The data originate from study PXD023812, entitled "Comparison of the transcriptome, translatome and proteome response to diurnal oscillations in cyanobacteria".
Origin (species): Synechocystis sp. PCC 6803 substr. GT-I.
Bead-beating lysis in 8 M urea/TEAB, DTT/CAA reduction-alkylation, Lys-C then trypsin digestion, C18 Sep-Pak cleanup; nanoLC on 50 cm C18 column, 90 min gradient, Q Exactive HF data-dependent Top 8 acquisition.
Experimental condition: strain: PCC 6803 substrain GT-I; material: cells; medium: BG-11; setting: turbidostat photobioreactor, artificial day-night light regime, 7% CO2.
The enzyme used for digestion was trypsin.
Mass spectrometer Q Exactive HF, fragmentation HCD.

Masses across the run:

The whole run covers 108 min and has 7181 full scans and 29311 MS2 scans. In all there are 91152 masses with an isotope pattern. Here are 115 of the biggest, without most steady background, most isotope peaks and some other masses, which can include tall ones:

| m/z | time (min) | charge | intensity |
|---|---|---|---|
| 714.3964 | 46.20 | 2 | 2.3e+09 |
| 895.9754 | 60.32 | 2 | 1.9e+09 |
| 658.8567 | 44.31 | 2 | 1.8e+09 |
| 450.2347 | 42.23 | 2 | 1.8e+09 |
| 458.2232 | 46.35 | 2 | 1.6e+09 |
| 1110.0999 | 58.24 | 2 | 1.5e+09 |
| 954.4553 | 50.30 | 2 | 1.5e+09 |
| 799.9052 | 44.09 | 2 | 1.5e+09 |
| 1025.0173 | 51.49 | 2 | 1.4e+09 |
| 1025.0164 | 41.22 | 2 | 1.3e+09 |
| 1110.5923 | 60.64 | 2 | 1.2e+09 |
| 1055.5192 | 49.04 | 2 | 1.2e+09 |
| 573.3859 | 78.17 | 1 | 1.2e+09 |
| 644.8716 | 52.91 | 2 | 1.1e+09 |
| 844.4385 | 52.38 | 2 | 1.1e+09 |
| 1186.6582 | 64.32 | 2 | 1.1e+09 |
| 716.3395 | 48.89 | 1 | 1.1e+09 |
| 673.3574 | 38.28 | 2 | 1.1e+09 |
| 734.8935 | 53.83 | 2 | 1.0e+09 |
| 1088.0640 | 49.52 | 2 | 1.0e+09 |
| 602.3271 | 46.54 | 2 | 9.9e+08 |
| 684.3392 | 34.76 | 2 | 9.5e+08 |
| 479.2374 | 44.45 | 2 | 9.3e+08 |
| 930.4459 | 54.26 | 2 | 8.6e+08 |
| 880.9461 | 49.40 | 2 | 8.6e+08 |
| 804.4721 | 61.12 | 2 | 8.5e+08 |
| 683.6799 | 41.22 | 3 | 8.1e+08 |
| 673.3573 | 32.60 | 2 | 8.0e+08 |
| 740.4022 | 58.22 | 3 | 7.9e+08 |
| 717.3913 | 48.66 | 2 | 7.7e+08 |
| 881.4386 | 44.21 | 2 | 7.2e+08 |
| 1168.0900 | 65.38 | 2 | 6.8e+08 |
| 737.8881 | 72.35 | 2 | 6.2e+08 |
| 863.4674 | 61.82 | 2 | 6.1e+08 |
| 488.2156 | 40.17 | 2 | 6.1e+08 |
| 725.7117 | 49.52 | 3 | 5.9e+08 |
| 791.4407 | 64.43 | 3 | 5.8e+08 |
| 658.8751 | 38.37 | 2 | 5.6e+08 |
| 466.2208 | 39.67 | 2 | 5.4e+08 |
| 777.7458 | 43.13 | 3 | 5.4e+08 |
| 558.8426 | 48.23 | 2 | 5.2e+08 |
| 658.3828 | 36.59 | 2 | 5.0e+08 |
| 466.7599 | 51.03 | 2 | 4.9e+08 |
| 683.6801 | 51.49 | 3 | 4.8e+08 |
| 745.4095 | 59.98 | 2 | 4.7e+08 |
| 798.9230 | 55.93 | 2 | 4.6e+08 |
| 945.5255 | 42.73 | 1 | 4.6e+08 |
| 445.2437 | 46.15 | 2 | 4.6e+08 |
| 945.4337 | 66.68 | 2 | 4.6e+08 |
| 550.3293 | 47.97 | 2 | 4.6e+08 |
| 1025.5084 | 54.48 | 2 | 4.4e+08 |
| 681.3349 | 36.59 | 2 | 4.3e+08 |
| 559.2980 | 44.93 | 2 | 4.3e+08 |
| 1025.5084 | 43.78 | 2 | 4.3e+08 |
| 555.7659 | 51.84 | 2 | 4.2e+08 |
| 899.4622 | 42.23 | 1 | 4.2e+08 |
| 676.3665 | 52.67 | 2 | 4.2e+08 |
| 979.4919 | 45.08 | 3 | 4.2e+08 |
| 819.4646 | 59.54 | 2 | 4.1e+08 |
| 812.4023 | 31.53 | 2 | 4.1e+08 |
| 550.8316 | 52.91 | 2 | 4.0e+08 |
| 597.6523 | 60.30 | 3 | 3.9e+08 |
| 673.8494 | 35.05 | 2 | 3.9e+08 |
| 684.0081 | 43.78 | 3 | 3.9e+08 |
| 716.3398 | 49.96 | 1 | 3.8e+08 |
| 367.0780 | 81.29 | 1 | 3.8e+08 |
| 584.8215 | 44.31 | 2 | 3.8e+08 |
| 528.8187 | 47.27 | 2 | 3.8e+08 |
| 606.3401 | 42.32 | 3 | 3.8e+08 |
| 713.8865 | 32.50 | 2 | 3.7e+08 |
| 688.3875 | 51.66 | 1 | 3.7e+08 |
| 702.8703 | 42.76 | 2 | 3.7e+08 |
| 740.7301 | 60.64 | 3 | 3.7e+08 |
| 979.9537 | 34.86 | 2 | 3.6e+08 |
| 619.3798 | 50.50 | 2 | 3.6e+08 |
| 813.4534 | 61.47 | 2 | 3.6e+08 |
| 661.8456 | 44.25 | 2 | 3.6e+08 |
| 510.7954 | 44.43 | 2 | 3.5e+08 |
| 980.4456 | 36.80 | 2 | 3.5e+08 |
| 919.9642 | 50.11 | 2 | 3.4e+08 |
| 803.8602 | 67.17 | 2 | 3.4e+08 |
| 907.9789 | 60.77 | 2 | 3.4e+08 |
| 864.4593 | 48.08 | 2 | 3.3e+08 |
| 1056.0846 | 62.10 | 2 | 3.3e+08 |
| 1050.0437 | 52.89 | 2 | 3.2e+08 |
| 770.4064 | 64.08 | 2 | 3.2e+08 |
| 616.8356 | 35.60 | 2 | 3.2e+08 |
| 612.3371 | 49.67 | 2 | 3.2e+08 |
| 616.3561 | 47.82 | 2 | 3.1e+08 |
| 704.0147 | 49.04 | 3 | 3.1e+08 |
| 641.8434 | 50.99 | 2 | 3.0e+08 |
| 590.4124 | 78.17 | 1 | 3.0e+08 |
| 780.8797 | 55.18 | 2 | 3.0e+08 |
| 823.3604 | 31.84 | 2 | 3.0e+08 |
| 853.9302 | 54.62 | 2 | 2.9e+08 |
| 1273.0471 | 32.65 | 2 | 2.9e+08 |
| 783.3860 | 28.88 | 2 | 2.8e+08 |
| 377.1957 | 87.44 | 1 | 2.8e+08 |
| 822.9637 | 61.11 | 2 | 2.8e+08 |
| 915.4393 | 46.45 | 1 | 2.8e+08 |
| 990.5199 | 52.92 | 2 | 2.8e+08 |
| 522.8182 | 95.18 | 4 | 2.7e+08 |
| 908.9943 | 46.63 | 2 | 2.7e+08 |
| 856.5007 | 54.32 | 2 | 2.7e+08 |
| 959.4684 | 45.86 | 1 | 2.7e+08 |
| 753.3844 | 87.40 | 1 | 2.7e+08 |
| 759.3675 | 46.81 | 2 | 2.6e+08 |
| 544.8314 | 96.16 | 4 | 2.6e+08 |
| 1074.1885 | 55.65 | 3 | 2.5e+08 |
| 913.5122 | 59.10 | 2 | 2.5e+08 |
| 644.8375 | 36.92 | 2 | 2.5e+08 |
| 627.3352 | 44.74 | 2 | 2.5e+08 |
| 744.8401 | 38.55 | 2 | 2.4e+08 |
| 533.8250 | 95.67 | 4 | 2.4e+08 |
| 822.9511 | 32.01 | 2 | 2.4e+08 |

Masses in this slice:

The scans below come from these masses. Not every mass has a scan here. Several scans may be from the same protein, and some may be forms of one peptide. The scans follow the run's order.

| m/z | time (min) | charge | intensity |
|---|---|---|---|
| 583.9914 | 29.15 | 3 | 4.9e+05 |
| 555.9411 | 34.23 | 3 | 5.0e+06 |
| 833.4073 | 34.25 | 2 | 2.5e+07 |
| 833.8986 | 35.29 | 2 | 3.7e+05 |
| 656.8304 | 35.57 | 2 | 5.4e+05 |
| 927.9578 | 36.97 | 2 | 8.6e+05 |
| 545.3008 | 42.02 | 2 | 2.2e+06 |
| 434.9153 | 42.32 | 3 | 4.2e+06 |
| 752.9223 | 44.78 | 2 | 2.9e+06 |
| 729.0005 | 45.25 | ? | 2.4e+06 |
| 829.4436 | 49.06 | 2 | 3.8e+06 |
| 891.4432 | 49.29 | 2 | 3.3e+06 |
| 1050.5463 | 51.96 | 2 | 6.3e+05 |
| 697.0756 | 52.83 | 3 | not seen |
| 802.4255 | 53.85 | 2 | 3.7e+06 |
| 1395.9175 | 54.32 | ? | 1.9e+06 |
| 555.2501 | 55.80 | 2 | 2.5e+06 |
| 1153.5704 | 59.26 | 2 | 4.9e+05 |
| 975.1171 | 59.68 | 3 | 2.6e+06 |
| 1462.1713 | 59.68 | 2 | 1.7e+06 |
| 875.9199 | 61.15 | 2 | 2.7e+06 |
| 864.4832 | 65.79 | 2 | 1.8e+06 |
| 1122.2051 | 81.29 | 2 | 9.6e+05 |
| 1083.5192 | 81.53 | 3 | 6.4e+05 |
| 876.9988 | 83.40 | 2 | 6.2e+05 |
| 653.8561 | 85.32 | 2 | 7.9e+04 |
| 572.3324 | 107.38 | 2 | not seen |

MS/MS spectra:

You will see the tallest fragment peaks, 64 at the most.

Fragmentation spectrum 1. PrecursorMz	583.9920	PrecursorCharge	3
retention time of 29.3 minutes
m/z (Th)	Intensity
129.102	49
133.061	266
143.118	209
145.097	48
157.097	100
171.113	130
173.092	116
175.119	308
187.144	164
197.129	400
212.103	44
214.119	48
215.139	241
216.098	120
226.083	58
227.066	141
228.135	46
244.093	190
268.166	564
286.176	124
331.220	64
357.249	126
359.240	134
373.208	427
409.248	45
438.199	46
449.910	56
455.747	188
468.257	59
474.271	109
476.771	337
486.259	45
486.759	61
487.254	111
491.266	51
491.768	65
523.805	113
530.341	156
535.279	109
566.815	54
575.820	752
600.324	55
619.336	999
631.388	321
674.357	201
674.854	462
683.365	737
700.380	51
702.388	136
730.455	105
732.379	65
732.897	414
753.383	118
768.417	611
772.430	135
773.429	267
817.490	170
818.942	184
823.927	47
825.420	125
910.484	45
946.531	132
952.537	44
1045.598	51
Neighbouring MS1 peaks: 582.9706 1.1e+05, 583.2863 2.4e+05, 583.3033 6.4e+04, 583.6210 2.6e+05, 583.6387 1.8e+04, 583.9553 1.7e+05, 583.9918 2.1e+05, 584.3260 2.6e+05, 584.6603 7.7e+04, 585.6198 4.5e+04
Peptide: LTAVQSPTPPAINERR
Match confidence: 0.99
From: Slr1505 protein (slr1505, P73943)
Fragment annotation:
int(AV-CO) 143.118
int(TA-CO) 145.097
int(AV) 171.113
int(TA) 173.092
y(1) 175.119
a(2) 187.144
b(2)-H2O 197.129
b(2) 215.139
int(QS) 216.098
int(VQ) 228.135
b(3)-H2O 268.166
b(3) 286.176
y(2) 331.220
y(8)-NH3²⁺ 468.257
y(8)²⁺ 476.771
y(10)-H2O²⁺ 566.815
y(10)²⁺ 575.820
y(11)²⁺ 619.336
y(12)-H2O²⁺ 674.357
y(12)-NH3²⁺ 674.854
y(12)²⁺ 683.365
y(13)²⁺ 732.897
y(14)²⁺ 768.417
y(15)²⁺ 818.942
y(8) 952.537
Probably mixed in: DQDNTEVESVTGAVKR/3 at m/z 583.29, with b(2) 244.093, y(5) 530.341, y(6) 631.388, y(7) 730.455, y(8) 817.490, y(9) 946.531, y(10) 1045.598

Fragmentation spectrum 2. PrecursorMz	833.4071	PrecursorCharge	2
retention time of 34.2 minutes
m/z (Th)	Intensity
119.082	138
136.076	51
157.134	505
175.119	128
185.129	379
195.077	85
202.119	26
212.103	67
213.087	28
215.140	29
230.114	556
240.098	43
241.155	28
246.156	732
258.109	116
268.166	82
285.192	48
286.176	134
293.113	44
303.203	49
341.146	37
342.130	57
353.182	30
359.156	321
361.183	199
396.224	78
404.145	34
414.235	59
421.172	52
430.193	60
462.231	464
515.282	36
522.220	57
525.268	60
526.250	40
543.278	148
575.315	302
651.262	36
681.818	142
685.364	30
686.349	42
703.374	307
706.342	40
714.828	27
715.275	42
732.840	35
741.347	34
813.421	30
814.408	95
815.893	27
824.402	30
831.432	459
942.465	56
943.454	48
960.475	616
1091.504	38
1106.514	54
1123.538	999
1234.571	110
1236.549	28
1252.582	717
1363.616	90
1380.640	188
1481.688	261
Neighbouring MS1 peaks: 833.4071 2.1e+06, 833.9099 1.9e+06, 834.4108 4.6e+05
Peptide: AITQEYEQQITDAR
Match confidence: 0.99
From: ATP synthase subunit b' (atpF2, P27183)
Fragment annotation:
Y immonium 136.076
a(2) 157.134
y(1) 175.119
b(2) 185.129
int(TQ-CO) 202.119
int(TQ-H2O) 212.103
int(IT) 215.140
int(TQ) 230.114
int(QE-H2O) 240.098
y(2) 246.156
int(QE) 258.109
b(3)-H2O 268.166
b(3) 286.176
int(EY) 293.113
int(TQE-H2O) 341.146
int(TQE) 359.156
y(3) 361.183
b(4)-H2O 396.224
b(4) 414.235
int(QEY) 421.172
y(4) 462.231
a(5) 515.282
int(TQEY) 522.220
b(5)-H2O 525.268
b(5)-NH3 526.250
b(5) 543.278
y(5) 575.315
y(11)-H2O²⁺ 681.818
y(6)-H2O 685.364
y(6)-NH3 686.349
y(6) 703.374
b(6) 706.342
y(12)-NH3²⁺ 732.840
y(12)²⁺ 741.347
y(7)-H2O 813.421
y(7)-NH3 814.408
prec-H2O²⁺ 824.402
y(7) 831.432
y(8)-H2O 942.465
y(8)-NH3 943.454
y(8) 960.475
b(9) 1091.504
y(9)-NH3 1106.514
y(9) 1123.538
y(10)-H2O 1234.571
y(10) 1252.582
y(11)-NH3 1363.616
y(11) 1380.640
y(12) 1481.688

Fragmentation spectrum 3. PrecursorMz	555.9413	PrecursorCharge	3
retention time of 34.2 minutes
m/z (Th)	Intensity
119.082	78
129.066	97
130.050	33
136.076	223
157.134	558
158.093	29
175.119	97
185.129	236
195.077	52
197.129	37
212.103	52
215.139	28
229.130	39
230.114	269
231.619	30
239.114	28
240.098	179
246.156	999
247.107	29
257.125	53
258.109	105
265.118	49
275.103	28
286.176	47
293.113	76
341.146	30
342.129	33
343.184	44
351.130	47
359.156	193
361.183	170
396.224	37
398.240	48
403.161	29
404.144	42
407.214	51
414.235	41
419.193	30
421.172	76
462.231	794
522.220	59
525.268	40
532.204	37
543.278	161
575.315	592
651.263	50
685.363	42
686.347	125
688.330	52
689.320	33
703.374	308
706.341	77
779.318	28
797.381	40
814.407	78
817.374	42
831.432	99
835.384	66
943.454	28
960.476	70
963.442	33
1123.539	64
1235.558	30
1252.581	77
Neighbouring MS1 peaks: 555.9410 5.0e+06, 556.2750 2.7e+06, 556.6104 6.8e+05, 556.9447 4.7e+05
The same neutral mass as scan 2, at another charge and at about the same time. The peaks in common include that scan's y(3), y(4), y(5), y(6), y(7), y(8), y(9) and y(10).
Peptide: AITQEYEQQITDAR
Match confidence: 0.99
From: ATP synthase subunit b' (atpF2, P27183)
Fragment annotation:
Y immonium 136.076
a(2) 157.134
y(1)-NH3 158.093
y(1) 175.119
b(2) 185.129
int(IT-H2O) 197.129
int(TQ-H2O) 212.103
int(IT) 215.139
y(2)-NH3 229.130
int(TQ) 230.114
y(4)²⁺ 231.619
int(QE-H2O) 240.098
y(2) 246.156
int(QQ) 257.125
int(QE) 258.109
int(EY-CO) 265.118
int(EY-H2O) 275.103
b(3) 286.176
int(EY) 293.113
int(TQE-H2O) 341.146
y(6)-H2O²⁺ 343.184
int(TQE) 359.156
y(3) 361.183
b(4)-H2O 396.224
int(QEY-H2O) 403.161
y(7)-H2O²⁺ 407.214
b(4) 414.235
int(QEY) 421.172
y(4) 462.231
int(TQEY) 522.220
b(5)-H2O 525.268
b(5) 543.278
y(5) 575.315
y(6)-H2O 685.363
y(6)-NH3 686.347
b(6)-H2O 688.330
b(6)-NH3 689.320
y(6) 703.374
b(6) 706.341
y(7)-NH3 814.407
b(7)-H2O 817.374
y(7) 831.432
b(7) 835.384
y(8)-NH3 943.454
y(8) 960.476
b(8) 963.442
y(9) 1123.539
y(10)-NH3 1235.558
y(10) 1252.581

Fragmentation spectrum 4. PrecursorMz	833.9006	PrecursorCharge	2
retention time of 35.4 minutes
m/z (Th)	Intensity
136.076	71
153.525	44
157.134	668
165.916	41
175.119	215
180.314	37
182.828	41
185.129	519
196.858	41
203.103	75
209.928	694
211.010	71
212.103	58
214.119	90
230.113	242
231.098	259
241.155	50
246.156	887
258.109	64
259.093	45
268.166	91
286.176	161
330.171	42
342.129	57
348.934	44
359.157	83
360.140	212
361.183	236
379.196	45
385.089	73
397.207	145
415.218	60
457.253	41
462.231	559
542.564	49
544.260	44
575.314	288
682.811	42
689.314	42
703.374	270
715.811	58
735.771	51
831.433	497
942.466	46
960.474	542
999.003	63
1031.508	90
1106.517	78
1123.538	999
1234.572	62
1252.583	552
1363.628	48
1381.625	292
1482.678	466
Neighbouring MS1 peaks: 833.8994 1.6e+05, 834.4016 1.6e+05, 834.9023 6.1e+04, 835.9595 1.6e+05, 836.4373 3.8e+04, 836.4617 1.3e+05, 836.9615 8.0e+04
Relative to scan 3, the neutral mass is about 0.98 Da heavier. The peaks in common include scan 3's y(3), y(4), y(5), y(6), y(7), y(8), y(9) and y(10). Moved by the same mass: scan 3's b(4) to 415.218, b(5) to 544.260.
Peptide: AITQ[Deamidated]EYEQQITDAR
Match confidence: 0.99
From: ATP synthase subunit b' (atpF2, P27183)
Fragment annotation:
Y immonium 136.076
a(2) 157.134
y(1) 175.119
b(2) 185.129
int(TQ[Deamidated]-CO) 203.103
int(EQ-CO) 230.113
int(TQ[Deamidated]) 231.098
y(2) 246.156
int(EQ) 258.109
int(Q[Deamidated]E) 259.093
b(3)-H2O 268.166
b(3) 286.176
int(TQ[Deamidated]E-H2O) 342.129
int(TQ[Deamidated]E) 360.140
y(3) 361.183
b(4)-H2O 397.207
b(4) 415.218
y(4) 462.231
b(5) 544.260
y(5) 575.314
b(6)-H2O 689.314
y(6) 703.374
y(7) 831.433
y(8)-H2O 942.466
y(8) 960.474
y(9)-NH3 1106.517
y(9) 1123.538
y(10)-H2O 1234.572
y(10) 1252.583
y(11) 1381.625
y(12) 1482.678

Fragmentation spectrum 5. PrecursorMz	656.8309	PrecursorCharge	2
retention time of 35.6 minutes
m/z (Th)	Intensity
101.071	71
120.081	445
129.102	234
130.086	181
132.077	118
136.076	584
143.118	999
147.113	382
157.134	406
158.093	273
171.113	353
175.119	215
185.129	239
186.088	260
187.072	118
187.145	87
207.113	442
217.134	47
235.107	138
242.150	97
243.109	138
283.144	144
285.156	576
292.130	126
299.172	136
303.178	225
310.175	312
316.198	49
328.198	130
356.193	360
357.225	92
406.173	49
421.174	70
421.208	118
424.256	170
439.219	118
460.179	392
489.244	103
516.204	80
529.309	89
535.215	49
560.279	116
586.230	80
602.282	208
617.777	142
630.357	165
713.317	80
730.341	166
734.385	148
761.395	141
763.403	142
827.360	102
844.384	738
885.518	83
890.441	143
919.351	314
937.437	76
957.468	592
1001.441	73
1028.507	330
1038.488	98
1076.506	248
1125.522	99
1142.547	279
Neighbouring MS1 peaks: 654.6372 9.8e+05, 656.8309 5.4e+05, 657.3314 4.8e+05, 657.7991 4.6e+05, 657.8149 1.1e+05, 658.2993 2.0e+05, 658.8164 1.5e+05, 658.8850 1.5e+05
Peptide: GLNALNQYEYK
Match confidence: 0.99
From: Bacterioferritin BfrB (bfrB, P73287)
Fragment annotation:
Q immonium 101.071
y(1)-H2O 129.102
y(1)-NH3 130.086
Y immonium 136.076
a(2) 143.118
y(1) 147.113
int(AL-CO) 157.134
int(NA-CO) 158.093
b(2) 171.113
int(AL) 185.129
int(NA) 186.088
int(NQ) 243.109
b(3) 285.156
int(QY) 292.130
int(LNA) 299.172
y(2) 310.175
a(4) 328.198
b(4) 356.193
int(NQY) 406.173
int(QYE) 421.174
y(3)-H2O 421.208
y(3) 439.219
int(NQYE) 535.215
y(4) 602.282
y(5)-NH3 713.317
y(5) 730.341
y(6)-NH3 827.360
y(6) 844.384
y(7) 957.468
y(8) 1028.507
y(9)-NH3 1125.522
y(9) 1142.547

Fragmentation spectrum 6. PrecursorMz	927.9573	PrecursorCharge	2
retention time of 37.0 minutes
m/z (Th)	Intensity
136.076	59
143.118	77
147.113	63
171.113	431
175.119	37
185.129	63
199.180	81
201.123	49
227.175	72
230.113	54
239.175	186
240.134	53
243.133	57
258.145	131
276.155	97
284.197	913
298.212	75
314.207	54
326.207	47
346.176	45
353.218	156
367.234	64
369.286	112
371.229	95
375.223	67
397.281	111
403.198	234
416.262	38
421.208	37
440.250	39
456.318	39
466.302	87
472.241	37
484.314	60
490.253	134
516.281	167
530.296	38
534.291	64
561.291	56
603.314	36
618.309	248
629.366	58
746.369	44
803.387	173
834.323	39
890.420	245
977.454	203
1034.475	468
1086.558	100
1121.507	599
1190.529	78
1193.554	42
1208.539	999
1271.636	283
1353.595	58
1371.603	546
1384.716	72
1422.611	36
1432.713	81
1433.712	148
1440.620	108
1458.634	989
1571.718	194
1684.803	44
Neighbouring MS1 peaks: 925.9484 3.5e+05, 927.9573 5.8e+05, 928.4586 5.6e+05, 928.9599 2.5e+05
Peptide: VALLSYSSGSSGQGADVEK
Match confidence: 0.99
From: Phosphate acetyltransferase (pta, P73662)
Fragment annotation:
Y immonium 136.076
a(2) 143.118
y(1) 147.113
b(2) 171.113
int(AL) 185.129
int(LL-CO) 199.180
int(LS) 201.123
int(LL) 227.175
y(2)-H2O 258.145
y(2) 276.155
b(3) 284.197
int(ALL) 298.212
int(LLS) 314.207
a(4) 369.286
y(3) 375.223
b(4) 397.281
a(5) 456.318
b(5)-H2O 466.302
y(4)-H2O 472.241
b(5) 484.314
y(4) 490.253
y(5) 561.291
y(6) 618.309
b(6)-H2O 629.366
y(7) 746.369
y(8) 803.387
y(9) 890.420
y(10) 977.454
y(11) 1034.475
y(12) 1121.507
y(13)-H2O 1190.529
y(13) 1208.539
y(14)-H2O 1353.595
y(14) 1371.603
y(15)-H2O 1440.620
y(15) 1458.634
y(16) 1571.718
y(17) 1684.803
Probably mixed in: LETQIGQGQEQVEGALR/2 at m/z 928.48, with y(1) 175.119, b(2) 243.133, y(4) 416.262, y(10) 1086.558, y(12) 1271.636, y(13) 1384.716

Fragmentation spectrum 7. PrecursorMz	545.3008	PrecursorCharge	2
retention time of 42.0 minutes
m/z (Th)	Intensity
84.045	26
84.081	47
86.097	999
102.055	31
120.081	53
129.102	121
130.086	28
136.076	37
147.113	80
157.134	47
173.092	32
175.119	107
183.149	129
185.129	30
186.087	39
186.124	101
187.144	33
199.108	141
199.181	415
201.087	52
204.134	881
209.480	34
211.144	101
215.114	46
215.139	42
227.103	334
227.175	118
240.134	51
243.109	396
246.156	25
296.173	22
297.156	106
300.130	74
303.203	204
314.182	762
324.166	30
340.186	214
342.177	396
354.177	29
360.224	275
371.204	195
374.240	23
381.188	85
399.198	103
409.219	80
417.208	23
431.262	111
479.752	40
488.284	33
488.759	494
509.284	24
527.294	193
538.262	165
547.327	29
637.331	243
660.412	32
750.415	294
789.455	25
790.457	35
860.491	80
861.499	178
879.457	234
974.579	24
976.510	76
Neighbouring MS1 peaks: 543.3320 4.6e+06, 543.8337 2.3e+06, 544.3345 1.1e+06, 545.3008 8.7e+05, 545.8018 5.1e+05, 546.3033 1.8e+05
Peptide: LPELVEYAR
Match confidence: 0.99
From: Riboflavin biosynthesis protein RibBA (ribBA, P74104)
Fragment annotation:
E-H2O immonium 84.045
L/I immonium 86.097
E immonium 102.055
Y immonium 136.076
y(1) 175.119
a(2) 183.149
b(2) 211.144
y(2) 246.156
b(3) 340.186
y(3) 409.219
y(8)-H2O²⁺ 479.752
y(8)²⁺ 488.759
y(4) 538.262
y(5) 637.331
y(6) 750.415
y(7) 879.457
y(8) 976.510

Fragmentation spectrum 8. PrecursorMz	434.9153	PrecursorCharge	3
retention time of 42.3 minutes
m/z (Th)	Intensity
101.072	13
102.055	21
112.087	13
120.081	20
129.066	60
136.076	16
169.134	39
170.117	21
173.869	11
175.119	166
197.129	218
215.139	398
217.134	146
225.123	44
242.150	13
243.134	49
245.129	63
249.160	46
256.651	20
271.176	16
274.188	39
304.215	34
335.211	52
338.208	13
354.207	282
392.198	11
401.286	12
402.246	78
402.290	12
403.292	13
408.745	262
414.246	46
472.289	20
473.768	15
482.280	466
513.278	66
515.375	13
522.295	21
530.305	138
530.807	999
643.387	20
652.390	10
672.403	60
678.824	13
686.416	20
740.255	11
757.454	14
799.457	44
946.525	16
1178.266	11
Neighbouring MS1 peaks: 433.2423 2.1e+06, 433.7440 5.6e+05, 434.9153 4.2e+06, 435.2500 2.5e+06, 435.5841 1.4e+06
Peptide: EIPFFVRPAAR
Match confidence: 0.99
From: Protochlorophillide reductase 57 kD subunit (bchB, P73480)
Fragment annotation:
a(1) 102.055
R-NH3 immonium 112.087
F immonium 120.081
y(1) 175.119
a(2) 215.139
int(PF-CO) 217.134
b(2)-H2O 225.123
b(2) 243.134
int(PF) 245.129
y(6)²⁺ 335.211
y(9)³⁺ 354.207
int(PFF) 392.198
y(7)²⁺ 408.745
y(4) 414.246
y(8)-NH3²⁺ 473.768
y(8)²⁺ 482.280
y(9)-NH3²⁺ 522.295
y(9)²⁺ 530.807
y(6)-NH3 652.390
y(7)-NH3 799.457
y(8)-NH3 946.525

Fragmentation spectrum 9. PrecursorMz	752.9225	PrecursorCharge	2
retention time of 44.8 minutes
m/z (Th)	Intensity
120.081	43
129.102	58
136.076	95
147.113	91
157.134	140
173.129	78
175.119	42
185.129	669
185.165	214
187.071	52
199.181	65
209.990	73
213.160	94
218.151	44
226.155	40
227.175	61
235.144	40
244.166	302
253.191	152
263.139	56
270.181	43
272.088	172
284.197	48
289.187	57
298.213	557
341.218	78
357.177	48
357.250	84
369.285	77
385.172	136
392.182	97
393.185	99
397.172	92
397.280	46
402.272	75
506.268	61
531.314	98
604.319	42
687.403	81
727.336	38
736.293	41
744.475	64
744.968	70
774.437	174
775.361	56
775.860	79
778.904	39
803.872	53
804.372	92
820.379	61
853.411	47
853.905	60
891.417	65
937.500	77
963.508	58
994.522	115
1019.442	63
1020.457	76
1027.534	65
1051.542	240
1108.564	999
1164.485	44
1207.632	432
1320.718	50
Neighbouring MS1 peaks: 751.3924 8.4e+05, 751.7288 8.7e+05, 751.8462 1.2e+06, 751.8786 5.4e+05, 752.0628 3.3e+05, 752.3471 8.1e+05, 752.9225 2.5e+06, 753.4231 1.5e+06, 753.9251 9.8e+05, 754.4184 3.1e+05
Peptide: IAIVGGGYSGVELAAK
Match confidence: 0.99
From: Demethylphylloquinone reductase NdbB (ndbB, P73735)
Fragment annotation:
y(1)-H2O 129.102
Y immonium 136.076
y(1) 147.113
a(2) 157.134
b(2) 185.129
int(IV-CO) 185.165
int(IV) 213.160
y(2) 218.151
int(IVG) 270.181
int(AIV) 284.197
y(3) 289.187
b(3) 298.213
int(AIVG) 341.218
a(4) 369.285
b(4) 397.280
y(4) 402.272
y(5) 531.314
y(13)²⁺ 604.319
y(7) 687.403
y(8) 774.437
y(9) 937.500
y(10) 994.522
y(11) 1051.542
y(12) 1108.564
y(13) 1207.632
y(14) 1320.718

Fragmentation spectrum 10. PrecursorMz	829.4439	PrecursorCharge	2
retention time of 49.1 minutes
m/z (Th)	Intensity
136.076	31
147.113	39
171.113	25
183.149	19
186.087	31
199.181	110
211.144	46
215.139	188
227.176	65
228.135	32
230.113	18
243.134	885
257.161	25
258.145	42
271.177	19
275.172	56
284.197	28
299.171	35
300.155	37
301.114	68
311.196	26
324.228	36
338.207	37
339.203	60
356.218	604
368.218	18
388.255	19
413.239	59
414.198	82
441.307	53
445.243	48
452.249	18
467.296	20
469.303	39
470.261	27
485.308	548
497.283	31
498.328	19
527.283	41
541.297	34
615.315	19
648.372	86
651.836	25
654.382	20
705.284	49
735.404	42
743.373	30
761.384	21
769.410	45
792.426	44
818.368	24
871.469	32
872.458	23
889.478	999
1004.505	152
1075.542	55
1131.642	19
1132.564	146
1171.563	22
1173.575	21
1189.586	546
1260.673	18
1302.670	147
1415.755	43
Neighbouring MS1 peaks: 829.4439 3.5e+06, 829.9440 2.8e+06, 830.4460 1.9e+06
Peptide: LELLGGADPGSYPLQK
Match confidence: 0.99
From: Asparagine--tRNA ligase (asnS, P52276)
Fragment annotation:
Y immonium 136.076
y(1) 147.113
int(LG) 171.113
int(PL-CO) 183.149
int(GGA) 186.087
int(LL-CO) 199.181
int(PL) 211.144
a(2) 215.139
int(LL) 227.176
int(LGG) 228.135
b(2) 243.134
y(2)-H2O 257.161
y(2)-NH3 258.145
y(2) 275.172
int(LLG) 284.197
int(LGGA) 299.171
int(GGAD) 301.114
b(3)-H2O 338.207
int(PLQ) 339.203
b(3) 356.218
y(3) 388.255
int(ELLG) 413.239
a(4) 441.307
y(8)²⁺ 445.243
y(4)-H2O 467.296
b(4) 469.303
y(4) 485.308
int(PGSYPL) 615.315
y(5) 648.372
y(13)²⁺ 651.836
b(7) 654.382
y(6) 735.404
b(8) 769.410
y(7) 792.426
y(8)-H2O 871.469
y(8)-NH3 872.458
y(8) 889.478
y(9) 1004.505
y(10) 1075.542
y(11) 1132.564
b(12) 1173.575
y(12) 1189.586
y(13) 1302.670
y(14) 1415.755

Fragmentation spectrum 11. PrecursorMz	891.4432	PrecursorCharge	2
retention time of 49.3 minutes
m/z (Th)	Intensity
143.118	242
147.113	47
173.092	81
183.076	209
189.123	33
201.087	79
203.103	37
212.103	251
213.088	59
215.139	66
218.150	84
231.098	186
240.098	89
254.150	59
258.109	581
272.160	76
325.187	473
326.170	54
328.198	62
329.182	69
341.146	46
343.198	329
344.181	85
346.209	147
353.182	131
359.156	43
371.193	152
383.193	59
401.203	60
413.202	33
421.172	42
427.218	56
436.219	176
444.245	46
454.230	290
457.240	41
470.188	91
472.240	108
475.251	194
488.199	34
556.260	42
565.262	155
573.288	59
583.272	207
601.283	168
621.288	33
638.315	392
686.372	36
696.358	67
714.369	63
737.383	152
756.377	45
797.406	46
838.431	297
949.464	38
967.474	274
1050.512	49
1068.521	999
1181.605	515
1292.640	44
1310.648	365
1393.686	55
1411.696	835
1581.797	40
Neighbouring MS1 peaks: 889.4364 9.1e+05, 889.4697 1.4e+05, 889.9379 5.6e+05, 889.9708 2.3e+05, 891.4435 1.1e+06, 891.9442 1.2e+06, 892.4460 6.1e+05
Peptide: EAGITEITETVYEQAK
Match confidence: 0.99
From: Protochlorophillide reductase 57 kD subunit (bchB, P73480)
Fragment annotation:
y(1) 147.113
a(2) 173.092
b(2)-H2O 183.076
b(2) 201.087
int(TE-CO) 203.103
int(TE-H2O) 213.088
int(IT) 215.139
y(2) 218.150
int(TE) 231.098
b(3)-H2O 240.098
int(GIT-H2O) 254.150
b(3) 258.109
int(GIT) 272.160
int(ITE-H2O) 326.170
y(3)-H2O 328.198
y(3)-NH3 329.182
a(4) 343.198
int(ITE) 344.181
y(3) 346.209
b(4)-H2O 353.182
b(4) 371.193
int(GITE) 401.203
int(YEQ) 421.172
a(5) 444.245
b(5)-H2O 454.230
y(4)-H2O 457.240
b(5) 472.240
y(4) 475.251
a(6) 573.288
b(6)-H2O 583.272
b(6) 601.283
y(5)-NH3 621.288
y(5) 638.315
a(7) 686.372
b(7)-H2O 696.358
b(7) 714.369
y(6) 737.383
b(8)-H2O 797.406
y(7) 838.431
y(8)-H2O 949.464
y(8) 967.474
y(9)-H2O 1050.512
y(9) 1068.521
y(10) 1181.605
y(11)-H2O 1292.640
y(11) 1310.648
y(12)-H2O 1393.686
y(12) 1411.696
y(14) 1581.797

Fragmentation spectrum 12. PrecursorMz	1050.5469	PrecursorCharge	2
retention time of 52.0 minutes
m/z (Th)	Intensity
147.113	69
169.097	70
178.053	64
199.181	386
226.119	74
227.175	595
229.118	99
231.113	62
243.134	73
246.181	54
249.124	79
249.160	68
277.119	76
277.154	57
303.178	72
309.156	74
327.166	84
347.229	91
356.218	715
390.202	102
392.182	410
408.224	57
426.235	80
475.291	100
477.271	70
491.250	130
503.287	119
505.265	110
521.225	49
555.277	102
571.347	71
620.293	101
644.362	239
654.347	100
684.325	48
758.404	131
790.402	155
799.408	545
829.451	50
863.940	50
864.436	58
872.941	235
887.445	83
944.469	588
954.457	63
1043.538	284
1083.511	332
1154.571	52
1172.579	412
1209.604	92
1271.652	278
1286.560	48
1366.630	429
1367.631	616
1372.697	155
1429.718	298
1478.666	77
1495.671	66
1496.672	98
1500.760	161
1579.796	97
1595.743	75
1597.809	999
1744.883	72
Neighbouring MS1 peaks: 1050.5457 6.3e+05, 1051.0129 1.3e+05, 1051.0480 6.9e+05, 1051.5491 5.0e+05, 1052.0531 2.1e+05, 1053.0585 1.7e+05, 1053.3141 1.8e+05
Peptide: LLEFPAGTVEVGENPAETVK
Match confidence: 0.99
From: Sll1054 protein (sll1054, P72646)
Fragment annotation:
y(1) 147.113
int(PA) 169.097
a(2) 199.181
int(PAG) 226.119
b(2) 227.175
int(VE) 229.118
int(LE) 243.134
y(2) 246.181
int(EF-CO) 249.124
int(EF) 277.119
int(PAGT) 327.166
y(3) 347.229
b(3) 356.218
int(LEF) 390.202
int(PAGTV) 426.235
a(4) 475.291
b(4) 503.287
int(PAGTVE) 555.277
y(6) 644.362
y(7) 758.404
y(16)-H2O²⁺ 790.402
y(16)²⁺ 799.408
b(8) 829.451
y(17)-H2O²⁺ 863.940
y(17)-NH3²⁺ 864.436
y(17)²⁺ 872.941
y(8) 887.445
y(9) 944.469
y(10) 1043.538
y(11)-H2O 1154.571
y(11) 1172.579
y(12) 1271.652
y(13) 1372.697
y(14) 1429.718
y(15) 1500.760
y(16)-H2O 1579.796
y(16) 1597.809
y(17) 1744.883

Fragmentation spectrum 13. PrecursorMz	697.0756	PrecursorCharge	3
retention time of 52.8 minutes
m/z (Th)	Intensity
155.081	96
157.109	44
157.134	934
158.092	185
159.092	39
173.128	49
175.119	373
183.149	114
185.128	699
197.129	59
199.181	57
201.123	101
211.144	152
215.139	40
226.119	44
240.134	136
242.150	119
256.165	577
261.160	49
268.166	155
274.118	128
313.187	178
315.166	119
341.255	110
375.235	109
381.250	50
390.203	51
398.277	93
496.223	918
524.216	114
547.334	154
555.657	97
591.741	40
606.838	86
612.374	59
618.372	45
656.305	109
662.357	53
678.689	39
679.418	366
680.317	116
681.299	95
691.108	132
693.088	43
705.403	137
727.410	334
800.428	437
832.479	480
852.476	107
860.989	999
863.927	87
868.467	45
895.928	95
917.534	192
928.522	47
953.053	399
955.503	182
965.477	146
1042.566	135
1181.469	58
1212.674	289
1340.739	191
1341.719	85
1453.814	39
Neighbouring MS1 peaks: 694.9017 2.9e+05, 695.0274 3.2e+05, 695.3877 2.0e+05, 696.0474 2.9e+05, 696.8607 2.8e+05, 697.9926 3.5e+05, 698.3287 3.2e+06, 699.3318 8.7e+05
Peptide: AIAIGPILQGLNKPVNDLSR
Match confidence: 0.99
From: Phosphate acetyltransferase (pta, P73662)
Fragment annotation:
int(GP) 155.081
y(1)-H2O 157.109
a(2) 157.134
y(1)-NH3 158.092
int(LS-CO) 173.128
y(1) 175.119
int(PI-CO) 183.149
b(2) 185.128
int(PV) 197.129
int(LS) 201.123
int(PI) 211.144
int(LQ) 242.150
b(3) 256.165
int(IGP) 268.166
y(3) 375.235
int(IGPI) 381.250
y(11)²⁺ 606.838
y(12)-NH3²⁺ 662.357
y(13)²⁺ 727.410
y(7) 800.428
y(15)²⁺ 832.479
y(16)-NH3²⁺ 852.476
y(16)²⁺ 860.989
y(17)²⁺ 917.534
y(8) 928.522
y(18)²⁺ 953.053
y(9) 1042.566
y(11) 1212.674
y(12) 1340.739
y(13) 1453.814

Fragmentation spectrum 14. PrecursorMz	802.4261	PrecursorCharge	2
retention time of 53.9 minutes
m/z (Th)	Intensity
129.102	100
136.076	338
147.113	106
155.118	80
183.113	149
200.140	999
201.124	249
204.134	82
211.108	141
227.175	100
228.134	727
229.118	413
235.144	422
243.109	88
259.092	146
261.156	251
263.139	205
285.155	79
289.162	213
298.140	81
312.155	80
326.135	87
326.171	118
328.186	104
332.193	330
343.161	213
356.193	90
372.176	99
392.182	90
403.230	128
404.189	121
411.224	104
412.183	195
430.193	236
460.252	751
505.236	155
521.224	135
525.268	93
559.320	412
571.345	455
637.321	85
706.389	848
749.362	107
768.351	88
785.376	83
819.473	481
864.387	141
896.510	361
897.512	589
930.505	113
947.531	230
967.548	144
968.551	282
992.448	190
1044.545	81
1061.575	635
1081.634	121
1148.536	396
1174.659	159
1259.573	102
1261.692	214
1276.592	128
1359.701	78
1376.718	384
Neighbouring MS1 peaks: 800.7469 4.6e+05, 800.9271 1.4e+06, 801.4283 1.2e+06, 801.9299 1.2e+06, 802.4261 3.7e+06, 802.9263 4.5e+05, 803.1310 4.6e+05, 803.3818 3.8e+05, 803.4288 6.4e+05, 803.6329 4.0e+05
Peptide: NLDSLNQIFVGAAGGK
Match confidence: 0.99
From: Slr1940 protein (slr1940, P74500)
Fragment annotation:
y(1)-H2O 129.102
y(1) 147.113
int(SL-H2O) 183.113
a(2) 200.140
int(SL) 201.124
y(2) 204.134
b(2)-NH3 211.108
b(2) 228.134
int(LD) 229.118
int(NQ) 243.109
y(3) 261.156
b(3)-NH3 326.135
y(4) 332.193
b(3) 343.161
int(LNQ) 356.193
y(5) 403.230
b(4)-H2O 412.183
b(4) 430.193
y(6) 460.252
b(5)-H2O 525.268
y(7) 559.320
y(8) 706.389
b(7)-NH3 768.351
b(7) 785.376
y(9) 819.473
y(10)-NH3 930.505
y(10) 947.531
y(11)-NH3 1044.545
y(11) 1061.575
y(12) 1174.659
y(13) 1261.692
y(14)-NH3 1359.701
y(14) 1376.718

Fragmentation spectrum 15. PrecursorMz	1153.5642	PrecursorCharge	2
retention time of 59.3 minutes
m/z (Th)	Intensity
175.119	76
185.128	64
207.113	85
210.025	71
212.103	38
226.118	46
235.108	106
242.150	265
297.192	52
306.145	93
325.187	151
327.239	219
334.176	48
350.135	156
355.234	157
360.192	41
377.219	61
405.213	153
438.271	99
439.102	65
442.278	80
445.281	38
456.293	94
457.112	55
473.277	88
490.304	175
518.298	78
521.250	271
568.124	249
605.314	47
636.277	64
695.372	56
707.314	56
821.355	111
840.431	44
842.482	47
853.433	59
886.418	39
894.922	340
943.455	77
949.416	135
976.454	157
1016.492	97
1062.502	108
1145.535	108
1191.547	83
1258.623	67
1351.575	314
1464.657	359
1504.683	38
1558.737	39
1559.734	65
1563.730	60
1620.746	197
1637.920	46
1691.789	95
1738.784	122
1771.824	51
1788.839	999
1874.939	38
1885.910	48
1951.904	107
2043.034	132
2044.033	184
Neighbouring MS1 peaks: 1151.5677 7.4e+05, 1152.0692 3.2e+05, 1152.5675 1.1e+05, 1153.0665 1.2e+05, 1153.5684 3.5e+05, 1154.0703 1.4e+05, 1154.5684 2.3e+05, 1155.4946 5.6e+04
Peptide: LAGLYPAGVIC[Carbamidomethyl]EIQNADGSMAR
Match confidence: 0.99
From: Riboflavin biosynthesis protein RibBA (ribBA, P74104)
Fragment annotation:
y(1) 175.119
b(2) 185.128
int(PAG) 226.118
b(3) 242.150
int(PAGV) 325.187
a(4) 327.239
int(GLY) 334.176
b(4) 355.234
int(AGLY) 405.213
int(PAGVI) 438.271
a(5) 490.304
b(5) 518.298
y(5) 521.250
y(6) 636.277
y(7) 707.314
y(8) 821.355
b(9) 842.482
y(17)²⁺ 894.922
y(9) 949.416
y(18)²⁺ 976.454
y(10) 1062.502
y(11) 1191.547
y(12) 1351.575
y(13) 1464.657
y(14) 1563.730
y(15) 1620.746
y(16) 1691.789
y(17)-NH3 1771.824
y(17) 1788.839
y(18) 1951.904

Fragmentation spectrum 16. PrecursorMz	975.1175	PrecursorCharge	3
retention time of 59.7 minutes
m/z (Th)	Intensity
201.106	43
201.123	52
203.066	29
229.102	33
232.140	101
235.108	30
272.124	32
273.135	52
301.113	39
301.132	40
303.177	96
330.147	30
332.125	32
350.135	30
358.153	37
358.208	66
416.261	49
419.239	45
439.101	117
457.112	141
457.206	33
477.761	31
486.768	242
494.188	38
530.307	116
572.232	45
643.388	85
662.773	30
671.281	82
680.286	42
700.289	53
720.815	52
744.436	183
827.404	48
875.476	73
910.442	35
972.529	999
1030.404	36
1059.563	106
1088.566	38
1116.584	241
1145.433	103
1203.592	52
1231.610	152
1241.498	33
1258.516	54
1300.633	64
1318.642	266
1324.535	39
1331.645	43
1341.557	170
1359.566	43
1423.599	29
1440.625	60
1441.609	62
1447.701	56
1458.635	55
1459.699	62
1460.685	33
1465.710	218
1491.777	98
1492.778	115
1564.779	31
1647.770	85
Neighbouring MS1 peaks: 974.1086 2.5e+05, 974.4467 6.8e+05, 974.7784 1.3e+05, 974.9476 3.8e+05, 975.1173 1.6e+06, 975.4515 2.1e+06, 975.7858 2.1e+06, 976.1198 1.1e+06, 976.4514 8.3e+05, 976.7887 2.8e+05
Peptide: GVDGQDGANTDDLTVFSDGSPMTLNLAGR
Match confidence: 0.99
From: Slr1940 protein (slr1940, P74500)
Fragment annotation:
int(PM-CO) 201.106
int(TV) 201.123
int(SD) 203.066
int(PM) 229.102
y(2) 232.140
int(FS) 235.108
b(3) 272.124
int(DGQ) 301.113
y(3) 303.177
int(PMT) 330.147
int(FSD-H2O) 332.125
int(FSD) 350.135
y(4) 416.261
b(5) 457.206
y(9)-H2O²⁺ 477.761
y(9)²⁺ 486.768
y(5) 530.307
b(6) 572.232
y(6) 643.388
b(8) 700.289
y(7) 744.436
y(8) 875.476
y(9) 972.529
b(11) 1030.404
y(10) 1059.563
y(11) 1116.584
b(12) 1145.433
y(12) 1231.610
b(13)-NH3 1241.498
b(13) 1258.516
y(13)-H2O 1300.633
y(13) 1318.642
b(14)-H2O 1341.557
b(14) 1359.566
b(15)-H2O 1440.625
b(15)-NH3 1441.609
y(14)-H2O 1447.701
b(15) 1458.635
y(14) 1465.710
y(15) 1564.779

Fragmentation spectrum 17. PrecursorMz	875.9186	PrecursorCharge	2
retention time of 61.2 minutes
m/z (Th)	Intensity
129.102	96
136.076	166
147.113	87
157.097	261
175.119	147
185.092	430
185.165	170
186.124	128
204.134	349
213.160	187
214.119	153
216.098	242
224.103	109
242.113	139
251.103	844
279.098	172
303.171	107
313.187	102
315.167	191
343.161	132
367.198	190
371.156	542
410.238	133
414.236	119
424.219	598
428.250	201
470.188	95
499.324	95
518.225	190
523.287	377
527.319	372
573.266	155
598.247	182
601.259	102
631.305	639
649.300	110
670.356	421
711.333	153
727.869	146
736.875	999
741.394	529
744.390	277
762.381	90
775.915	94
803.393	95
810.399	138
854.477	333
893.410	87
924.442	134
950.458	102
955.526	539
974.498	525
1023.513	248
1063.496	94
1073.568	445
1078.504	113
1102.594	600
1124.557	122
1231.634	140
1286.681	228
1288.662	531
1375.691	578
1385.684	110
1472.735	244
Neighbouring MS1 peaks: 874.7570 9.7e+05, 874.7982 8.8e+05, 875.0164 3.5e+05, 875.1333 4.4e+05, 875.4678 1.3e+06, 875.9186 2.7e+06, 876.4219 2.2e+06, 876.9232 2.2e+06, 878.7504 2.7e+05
Peptide: DYPSGEFTLAFVGYGK
Match confidence: 0.99
From: Probable lactoylglutathione lyase (gloA, Q55595)
Fragment annotation:
y(1)-H2O 129.102
Y immonium 136.076
y(1) 147.113
int(VG) 157.097
int(PS) 185.092
y(2)-H2O 186.124
y(2) 204.134
int(PSG-H2O) 224.103
int(PSG) 242.113
a(2) 251.103
b(2) 279.098
y(3) 367.198
int(PSGE) 371.156
y(4) 424.219
int(PSGEF) 518.225
y(5) 523.287
y(6) 670.356
y(14)-H2O²⁺ 727.869
y(14)²⁺ 736.875
y(7) 741.394
y(8) 854.477
y(9) 955.526
y(10) 1102.594
y(11) 1231.634
y(12) 1288.662
y(13) 1375.691
y(14) 1472.735

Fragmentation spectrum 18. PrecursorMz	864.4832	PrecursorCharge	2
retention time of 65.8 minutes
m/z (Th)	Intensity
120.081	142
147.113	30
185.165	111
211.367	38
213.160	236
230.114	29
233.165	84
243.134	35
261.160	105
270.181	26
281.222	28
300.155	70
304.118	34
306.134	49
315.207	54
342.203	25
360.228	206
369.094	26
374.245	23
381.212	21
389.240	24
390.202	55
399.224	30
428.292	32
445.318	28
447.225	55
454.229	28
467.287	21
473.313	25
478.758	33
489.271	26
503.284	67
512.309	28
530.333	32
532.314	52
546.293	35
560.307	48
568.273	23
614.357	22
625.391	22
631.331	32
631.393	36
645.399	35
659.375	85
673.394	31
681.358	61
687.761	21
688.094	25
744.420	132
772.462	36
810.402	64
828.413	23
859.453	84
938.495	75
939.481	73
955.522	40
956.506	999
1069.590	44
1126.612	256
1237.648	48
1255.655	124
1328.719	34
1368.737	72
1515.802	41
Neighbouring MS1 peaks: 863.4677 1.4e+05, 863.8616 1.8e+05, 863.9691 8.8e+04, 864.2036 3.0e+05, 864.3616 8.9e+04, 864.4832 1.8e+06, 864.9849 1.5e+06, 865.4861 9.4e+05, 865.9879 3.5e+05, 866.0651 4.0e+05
Peptide: VLFLEGLPN[Deamidated]LQNLEK
Match confidence: 0.98
From: Bacterioferritin BfrB (bfrB, P73287)
Fragment annotation:
F immonium 120.081
y(1) 147.113
a(2) 185.165
b(2) 213.160
int(LF-CO) 233.165
int(LE) 243.134
int(LF) 261.160
int(LEG) 300.155
b(3) 360.228
int(LFL) 374.245
y(3) 389.240
int(FLE) 390.202
a(4) 445.318
int(FLEG) 447.225
int(PN[Deamidated]LQ) 454.229
b(4) 473.313
y(8)²⁺ 478.758
y(4) 503.284
int(PN[Deamidated]LQN) 568.273
b(6) 659.375
int(PN[Deamidated]LQNL) 681.358
y(6) 744.420
b(7) 772.462
y(7) 859.453
y(8)-H2O 938.495
y(8)-NH3 939.481
y(8) 956.506
y(9) 1069.590
y(10) 1126.612
y(11)-H2O 1237.648
y(11) 1255.655
y(12) 1368.737
y(13) 1515.802

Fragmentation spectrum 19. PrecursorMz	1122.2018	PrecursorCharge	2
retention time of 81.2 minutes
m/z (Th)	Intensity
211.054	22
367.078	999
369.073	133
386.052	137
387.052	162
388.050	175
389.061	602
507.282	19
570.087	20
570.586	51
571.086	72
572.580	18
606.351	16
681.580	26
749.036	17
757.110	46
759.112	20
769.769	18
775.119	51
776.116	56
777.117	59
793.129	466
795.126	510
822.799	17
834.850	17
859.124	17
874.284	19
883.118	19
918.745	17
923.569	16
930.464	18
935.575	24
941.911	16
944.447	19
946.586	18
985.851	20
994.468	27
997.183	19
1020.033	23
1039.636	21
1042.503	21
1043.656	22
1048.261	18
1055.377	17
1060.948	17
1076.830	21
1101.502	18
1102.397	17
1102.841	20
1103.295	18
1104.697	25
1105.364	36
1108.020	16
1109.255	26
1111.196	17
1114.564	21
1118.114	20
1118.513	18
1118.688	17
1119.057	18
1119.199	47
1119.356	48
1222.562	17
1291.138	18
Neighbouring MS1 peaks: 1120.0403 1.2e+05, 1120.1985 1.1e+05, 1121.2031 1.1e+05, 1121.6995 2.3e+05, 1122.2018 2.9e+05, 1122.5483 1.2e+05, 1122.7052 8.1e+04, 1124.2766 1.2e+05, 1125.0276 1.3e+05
Peptide: not identified

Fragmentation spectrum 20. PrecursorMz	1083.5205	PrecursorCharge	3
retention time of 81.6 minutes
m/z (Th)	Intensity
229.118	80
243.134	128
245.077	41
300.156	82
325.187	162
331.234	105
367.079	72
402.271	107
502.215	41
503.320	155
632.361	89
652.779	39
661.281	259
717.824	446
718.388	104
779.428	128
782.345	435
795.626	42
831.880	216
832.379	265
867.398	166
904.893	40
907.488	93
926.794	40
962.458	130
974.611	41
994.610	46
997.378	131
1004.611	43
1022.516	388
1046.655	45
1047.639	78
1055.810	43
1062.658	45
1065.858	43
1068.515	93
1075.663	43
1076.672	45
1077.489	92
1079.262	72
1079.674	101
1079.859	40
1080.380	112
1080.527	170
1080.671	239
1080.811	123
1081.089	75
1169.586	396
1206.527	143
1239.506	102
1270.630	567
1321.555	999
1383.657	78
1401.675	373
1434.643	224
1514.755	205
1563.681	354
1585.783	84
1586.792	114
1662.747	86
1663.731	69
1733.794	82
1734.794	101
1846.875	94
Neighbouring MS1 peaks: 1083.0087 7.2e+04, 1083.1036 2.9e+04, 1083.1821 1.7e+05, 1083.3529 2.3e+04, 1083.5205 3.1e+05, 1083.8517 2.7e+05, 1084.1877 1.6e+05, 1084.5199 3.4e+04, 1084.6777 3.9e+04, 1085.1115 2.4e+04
Peptide: LPNPPAQDEDEDIEVALMTFDQFETAIAK with an M+1 precursor
Match confidence: 0.70
Competing matches: PLNPPAQDEDEDIEVALMTFDQFETAIAK with an M+1 precursor 0.25
The order of two neighbouring residues is in doubt.
From: Sll1054 protein (sll1054, P72646), if the peptide is right
Fragment annotation (first sequence):
int(DI) 229.118
int(IE) 243.134
int(DE) 245.077
int(EVA) 300.156
b(3) 325.187
y(3) 331.234
y(4) 402.271
y(5) 503.320
y(6) 632.361
b(7) 718.388
y(7) 779.428
y(8) 907.488
b(9) 962.458
y(9) 1022.516
b(10) 1077.489
y(10) 1169.586
b(11) 1206.527
y(11) 1270.630
b(12) 1321.555
y(12)-H2O 1383.657
y(12) 1401.675
b(13) 1434.643
y(13) 1514.755
b(14) 1563.681
y(14) 1585.783
y(14)+i 1586.792
b(15) 1662.747
b(16) 1733.794
b(16)+i 1734.794
b(17) 1846.875

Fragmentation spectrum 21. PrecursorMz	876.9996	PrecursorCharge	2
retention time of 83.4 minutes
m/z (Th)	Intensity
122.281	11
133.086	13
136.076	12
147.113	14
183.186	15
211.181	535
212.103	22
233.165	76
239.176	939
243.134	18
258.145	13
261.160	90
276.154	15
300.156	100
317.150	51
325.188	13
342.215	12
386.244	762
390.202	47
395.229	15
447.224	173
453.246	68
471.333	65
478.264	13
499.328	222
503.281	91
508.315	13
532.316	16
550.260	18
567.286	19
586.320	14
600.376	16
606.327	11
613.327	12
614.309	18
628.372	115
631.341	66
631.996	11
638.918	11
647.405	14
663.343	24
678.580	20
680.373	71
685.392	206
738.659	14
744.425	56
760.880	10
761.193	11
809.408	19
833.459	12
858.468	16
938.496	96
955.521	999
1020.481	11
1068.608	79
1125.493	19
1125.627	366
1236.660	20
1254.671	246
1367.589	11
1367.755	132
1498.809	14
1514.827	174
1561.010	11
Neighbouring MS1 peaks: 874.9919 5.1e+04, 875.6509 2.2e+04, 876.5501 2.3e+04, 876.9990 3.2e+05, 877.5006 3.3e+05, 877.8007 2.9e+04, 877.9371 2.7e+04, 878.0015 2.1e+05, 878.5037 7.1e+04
Compared with scan 18, the neutral mass is about 25.03 Da heavier. Recurring here: scan 18's y(1), y(4) and y(6).
Peptide: [Delta:H(2)C(2)]-VLFLEGLPNLQNLEK
Match confidence: 0.90
From: Bacterioferritin BfrB (bfrB, P73287)
Fragment annotation:
y(1) 147.113
a(2) 211.181
int(PN) 212.103
int(LF-CO) 233.165
b(2) 239.176
int(LE) 243.134
y(2)-H2O 258.145
int(LF) 261.160
y(2) 276.154
int(LEG) 300.156
int(LPN) 325.188
b(3) 386.244
int(FLE) 390.202
int(FLEG) 447.224
int(PNLQ) 453.246
a(4) 471.333
y(8)²⁺ 478.264
b(4) 499.328
y(4) 503.281
int(PNLQN) 567.286
a(5) 600.376
y(5)-H2O 613.327
y(5)-NH3 614.309
b(5) 628.372
y(5) 631.341
int(PNLQNL) 680.373
b(6) 685.392
y(6) 744.425
y(7) 858.468
y(8)-NH3 938.496
y(8) 955.521
y(9) 1068.608
y(10) 1125.627
y(11)-H2O 1236.660
y(11) 1254.671
y(12) 1367.755
y(13) 1514.827

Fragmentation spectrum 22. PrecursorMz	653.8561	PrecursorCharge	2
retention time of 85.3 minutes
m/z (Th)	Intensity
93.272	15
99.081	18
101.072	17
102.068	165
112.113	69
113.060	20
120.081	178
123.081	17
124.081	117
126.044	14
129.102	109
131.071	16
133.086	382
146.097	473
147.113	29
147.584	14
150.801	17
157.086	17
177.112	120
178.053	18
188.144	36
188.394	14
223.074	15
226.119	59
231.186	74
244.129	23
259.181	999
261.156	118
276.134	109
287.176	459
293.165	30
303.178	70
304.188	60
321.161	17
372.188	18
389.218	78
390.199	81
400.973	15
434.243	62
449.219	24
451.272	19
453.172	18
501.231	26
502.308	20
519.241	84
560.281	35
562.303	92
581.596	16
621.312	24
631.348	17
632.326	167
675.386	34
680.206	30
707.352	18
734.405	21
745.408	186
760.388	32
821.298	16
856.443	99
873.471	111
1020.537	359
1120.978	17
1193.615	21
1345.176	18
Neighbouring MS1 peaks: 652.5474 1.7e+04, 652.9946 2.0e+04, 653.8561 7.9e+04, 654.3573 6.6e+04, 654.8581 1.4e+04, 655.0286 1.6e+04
Peptide: [Delta:H(2)C(2)]-IFFQILEENK
Match confidence: 0.75
From: Slr0238 protein (slr0238, P72692), if the peptide is right
Fragment annotation:
Q immonium 101.072
a(1) 112.113
F immonium 120.081
y(1)-H2O 129.102
y(1) 147.113
y(2)-NH3 244.129
a(2) 259.181
y(2) 261.156
int(FQ) 276.134
b(2) 287.176
y(3)-H2O 372.188
int(FQI) 389.218
y(3) 390.199
b(3) 434.243
y(4)-H2O 501.231
y(4) 519.241
b(4) 562.303
y(5) 632.326
b(5) 675.386
y(6) 745.408
y(7)-NH3 856.443
y(7) 873.471
y(8) 1020.537

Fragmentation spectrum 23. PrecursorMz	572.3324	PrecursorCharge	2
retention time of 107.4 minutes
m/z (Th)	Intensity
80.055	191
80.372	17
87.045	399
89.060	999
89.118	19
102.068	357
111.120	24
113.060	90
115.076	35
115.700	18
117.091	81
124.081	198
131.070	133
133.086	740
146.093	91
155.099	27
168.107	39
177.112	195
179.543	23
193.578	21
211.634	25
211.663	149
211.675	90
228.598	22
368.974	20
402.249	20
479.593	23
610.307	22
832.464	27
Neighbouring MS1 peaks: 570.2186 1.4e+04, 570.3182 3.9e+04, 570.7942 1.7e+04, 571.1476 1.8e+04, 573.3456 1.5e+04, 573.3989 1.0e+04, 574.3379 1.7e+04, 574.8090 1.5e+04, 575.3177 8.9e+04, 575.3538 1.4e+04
Peptide: none found

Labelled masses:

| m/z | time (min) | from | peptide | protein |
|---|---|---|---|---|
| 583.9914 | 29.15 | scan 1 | LTAVQSPTPPAINERR | Slr1505 protein (P73943) |
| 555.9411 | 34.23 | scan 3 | AITQEYEQQITDAR | atpF2 |
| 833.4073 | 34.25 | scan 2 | AITQEYEQQITDAR | atpF2 |
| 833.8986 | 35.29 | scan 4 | AITQ[Deamidated]EYEQQITDAR | atpF2 |
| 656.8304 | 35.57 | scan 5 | GLNALNQYEYK | bfrB |
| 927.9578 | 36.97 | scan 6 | VALLSYSSGSSGQGADVEK | pta |
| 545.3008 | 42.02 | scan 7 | LPELVEYAR | ribBA |
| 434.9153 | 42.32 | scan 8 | EIPFFVRPAAR | bchB |
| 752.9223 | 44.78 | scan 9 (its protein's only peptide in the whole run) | IAIVGGGYSGVELAAK | ndbB (rests on one peptide) |
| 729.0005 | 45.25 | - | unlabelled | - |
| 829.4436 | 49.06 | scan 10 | LELLGGADPGSYPLQK | asnS |
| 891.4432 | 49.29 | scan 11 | EAGITEITETVYEQAK | bchB |
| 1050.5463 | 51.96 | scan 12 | LLEFPAGTVEVGENPAETVK | Sll1054 protein (P72646) |
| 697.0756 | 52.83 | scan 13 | AIAIGPILQGLNKPVNDLSR | pta |
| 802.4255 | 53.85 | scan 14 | NLDSLNQIFVGAAGGK | Slr1940 protein (P74500) |
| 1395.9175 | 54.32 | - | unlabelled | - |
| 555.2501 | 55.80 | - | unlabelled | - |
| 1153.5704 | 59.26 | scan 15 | LAGLYPAGVIC[Carbamidomethyl]EIQNADGSMAR | ribBA |
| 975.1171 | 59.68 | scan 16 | GVDGQDGANTDDLTVFSDGSPMTLNLAGR | Slr1940 protein (P74500) |
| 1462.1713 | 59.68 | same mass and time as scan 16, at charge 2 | GVDGQDGANTDDLTVFSDGSPMTLNLAGR | Slr1940 protein (P74500) |
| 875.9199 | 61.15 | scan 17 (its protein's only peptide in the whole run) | DYPSGEFTLAFVGYGK | gloA (rests on one peptide) |
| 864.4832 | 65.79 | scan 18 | VLFLEGLPN[Deamidated]LQNLEK | bfrB |
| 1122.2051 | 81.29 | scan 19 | unlabelled | - |
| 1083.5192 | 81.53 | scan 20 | LPNPPAQDEDEDIEVALMTFDQFETAIAK with an M+1 precursor (uncertain) | Sll1054 protein (P72646), if the peptide is right |
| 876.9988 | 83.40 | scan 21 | [Delta:H(2)C(2)]-VLFLEGLPNLQNLEK | bfrB |
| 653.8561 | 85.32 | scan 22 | [Delta:H(2)C(2)]-IFFQILEENK (uncertain) | Slr0238 protein (P72692), if the peptide is right |
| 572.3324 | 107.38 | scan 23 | unlabelled | - |

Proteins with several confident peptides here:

- Scans 5, 18 and 21: 2 peptides of Bacterioferritin BfrB (bfrB, P73287). These scans cover residues 36-46 and 62-76 of its 157 residues.
- Scans 6 and 13: 2 peptides of Phosphate acetyltransferase (pta, P73662). These scans cover residues 572-590 and 659-678 of its 697 residues.
- Scans 7 and 15: 2 peptides of Riboflavin biosynthesis protein RibBA (ribBA, P74104). These scans cover residues 154-184 of its 556 residues.
- Scans 8 and 11: 2 peptides of Protochlorophillide reductase 57 kD subunit (bchB, P73480). These scans cover residues 45-55 and 64-79 of its 83 residues.
- Scans 14 and 16: 2 peptides of Slr1940 protein (slr1940, P74500). These scans cover residues 67-95 and 151-166 of its 482 residues.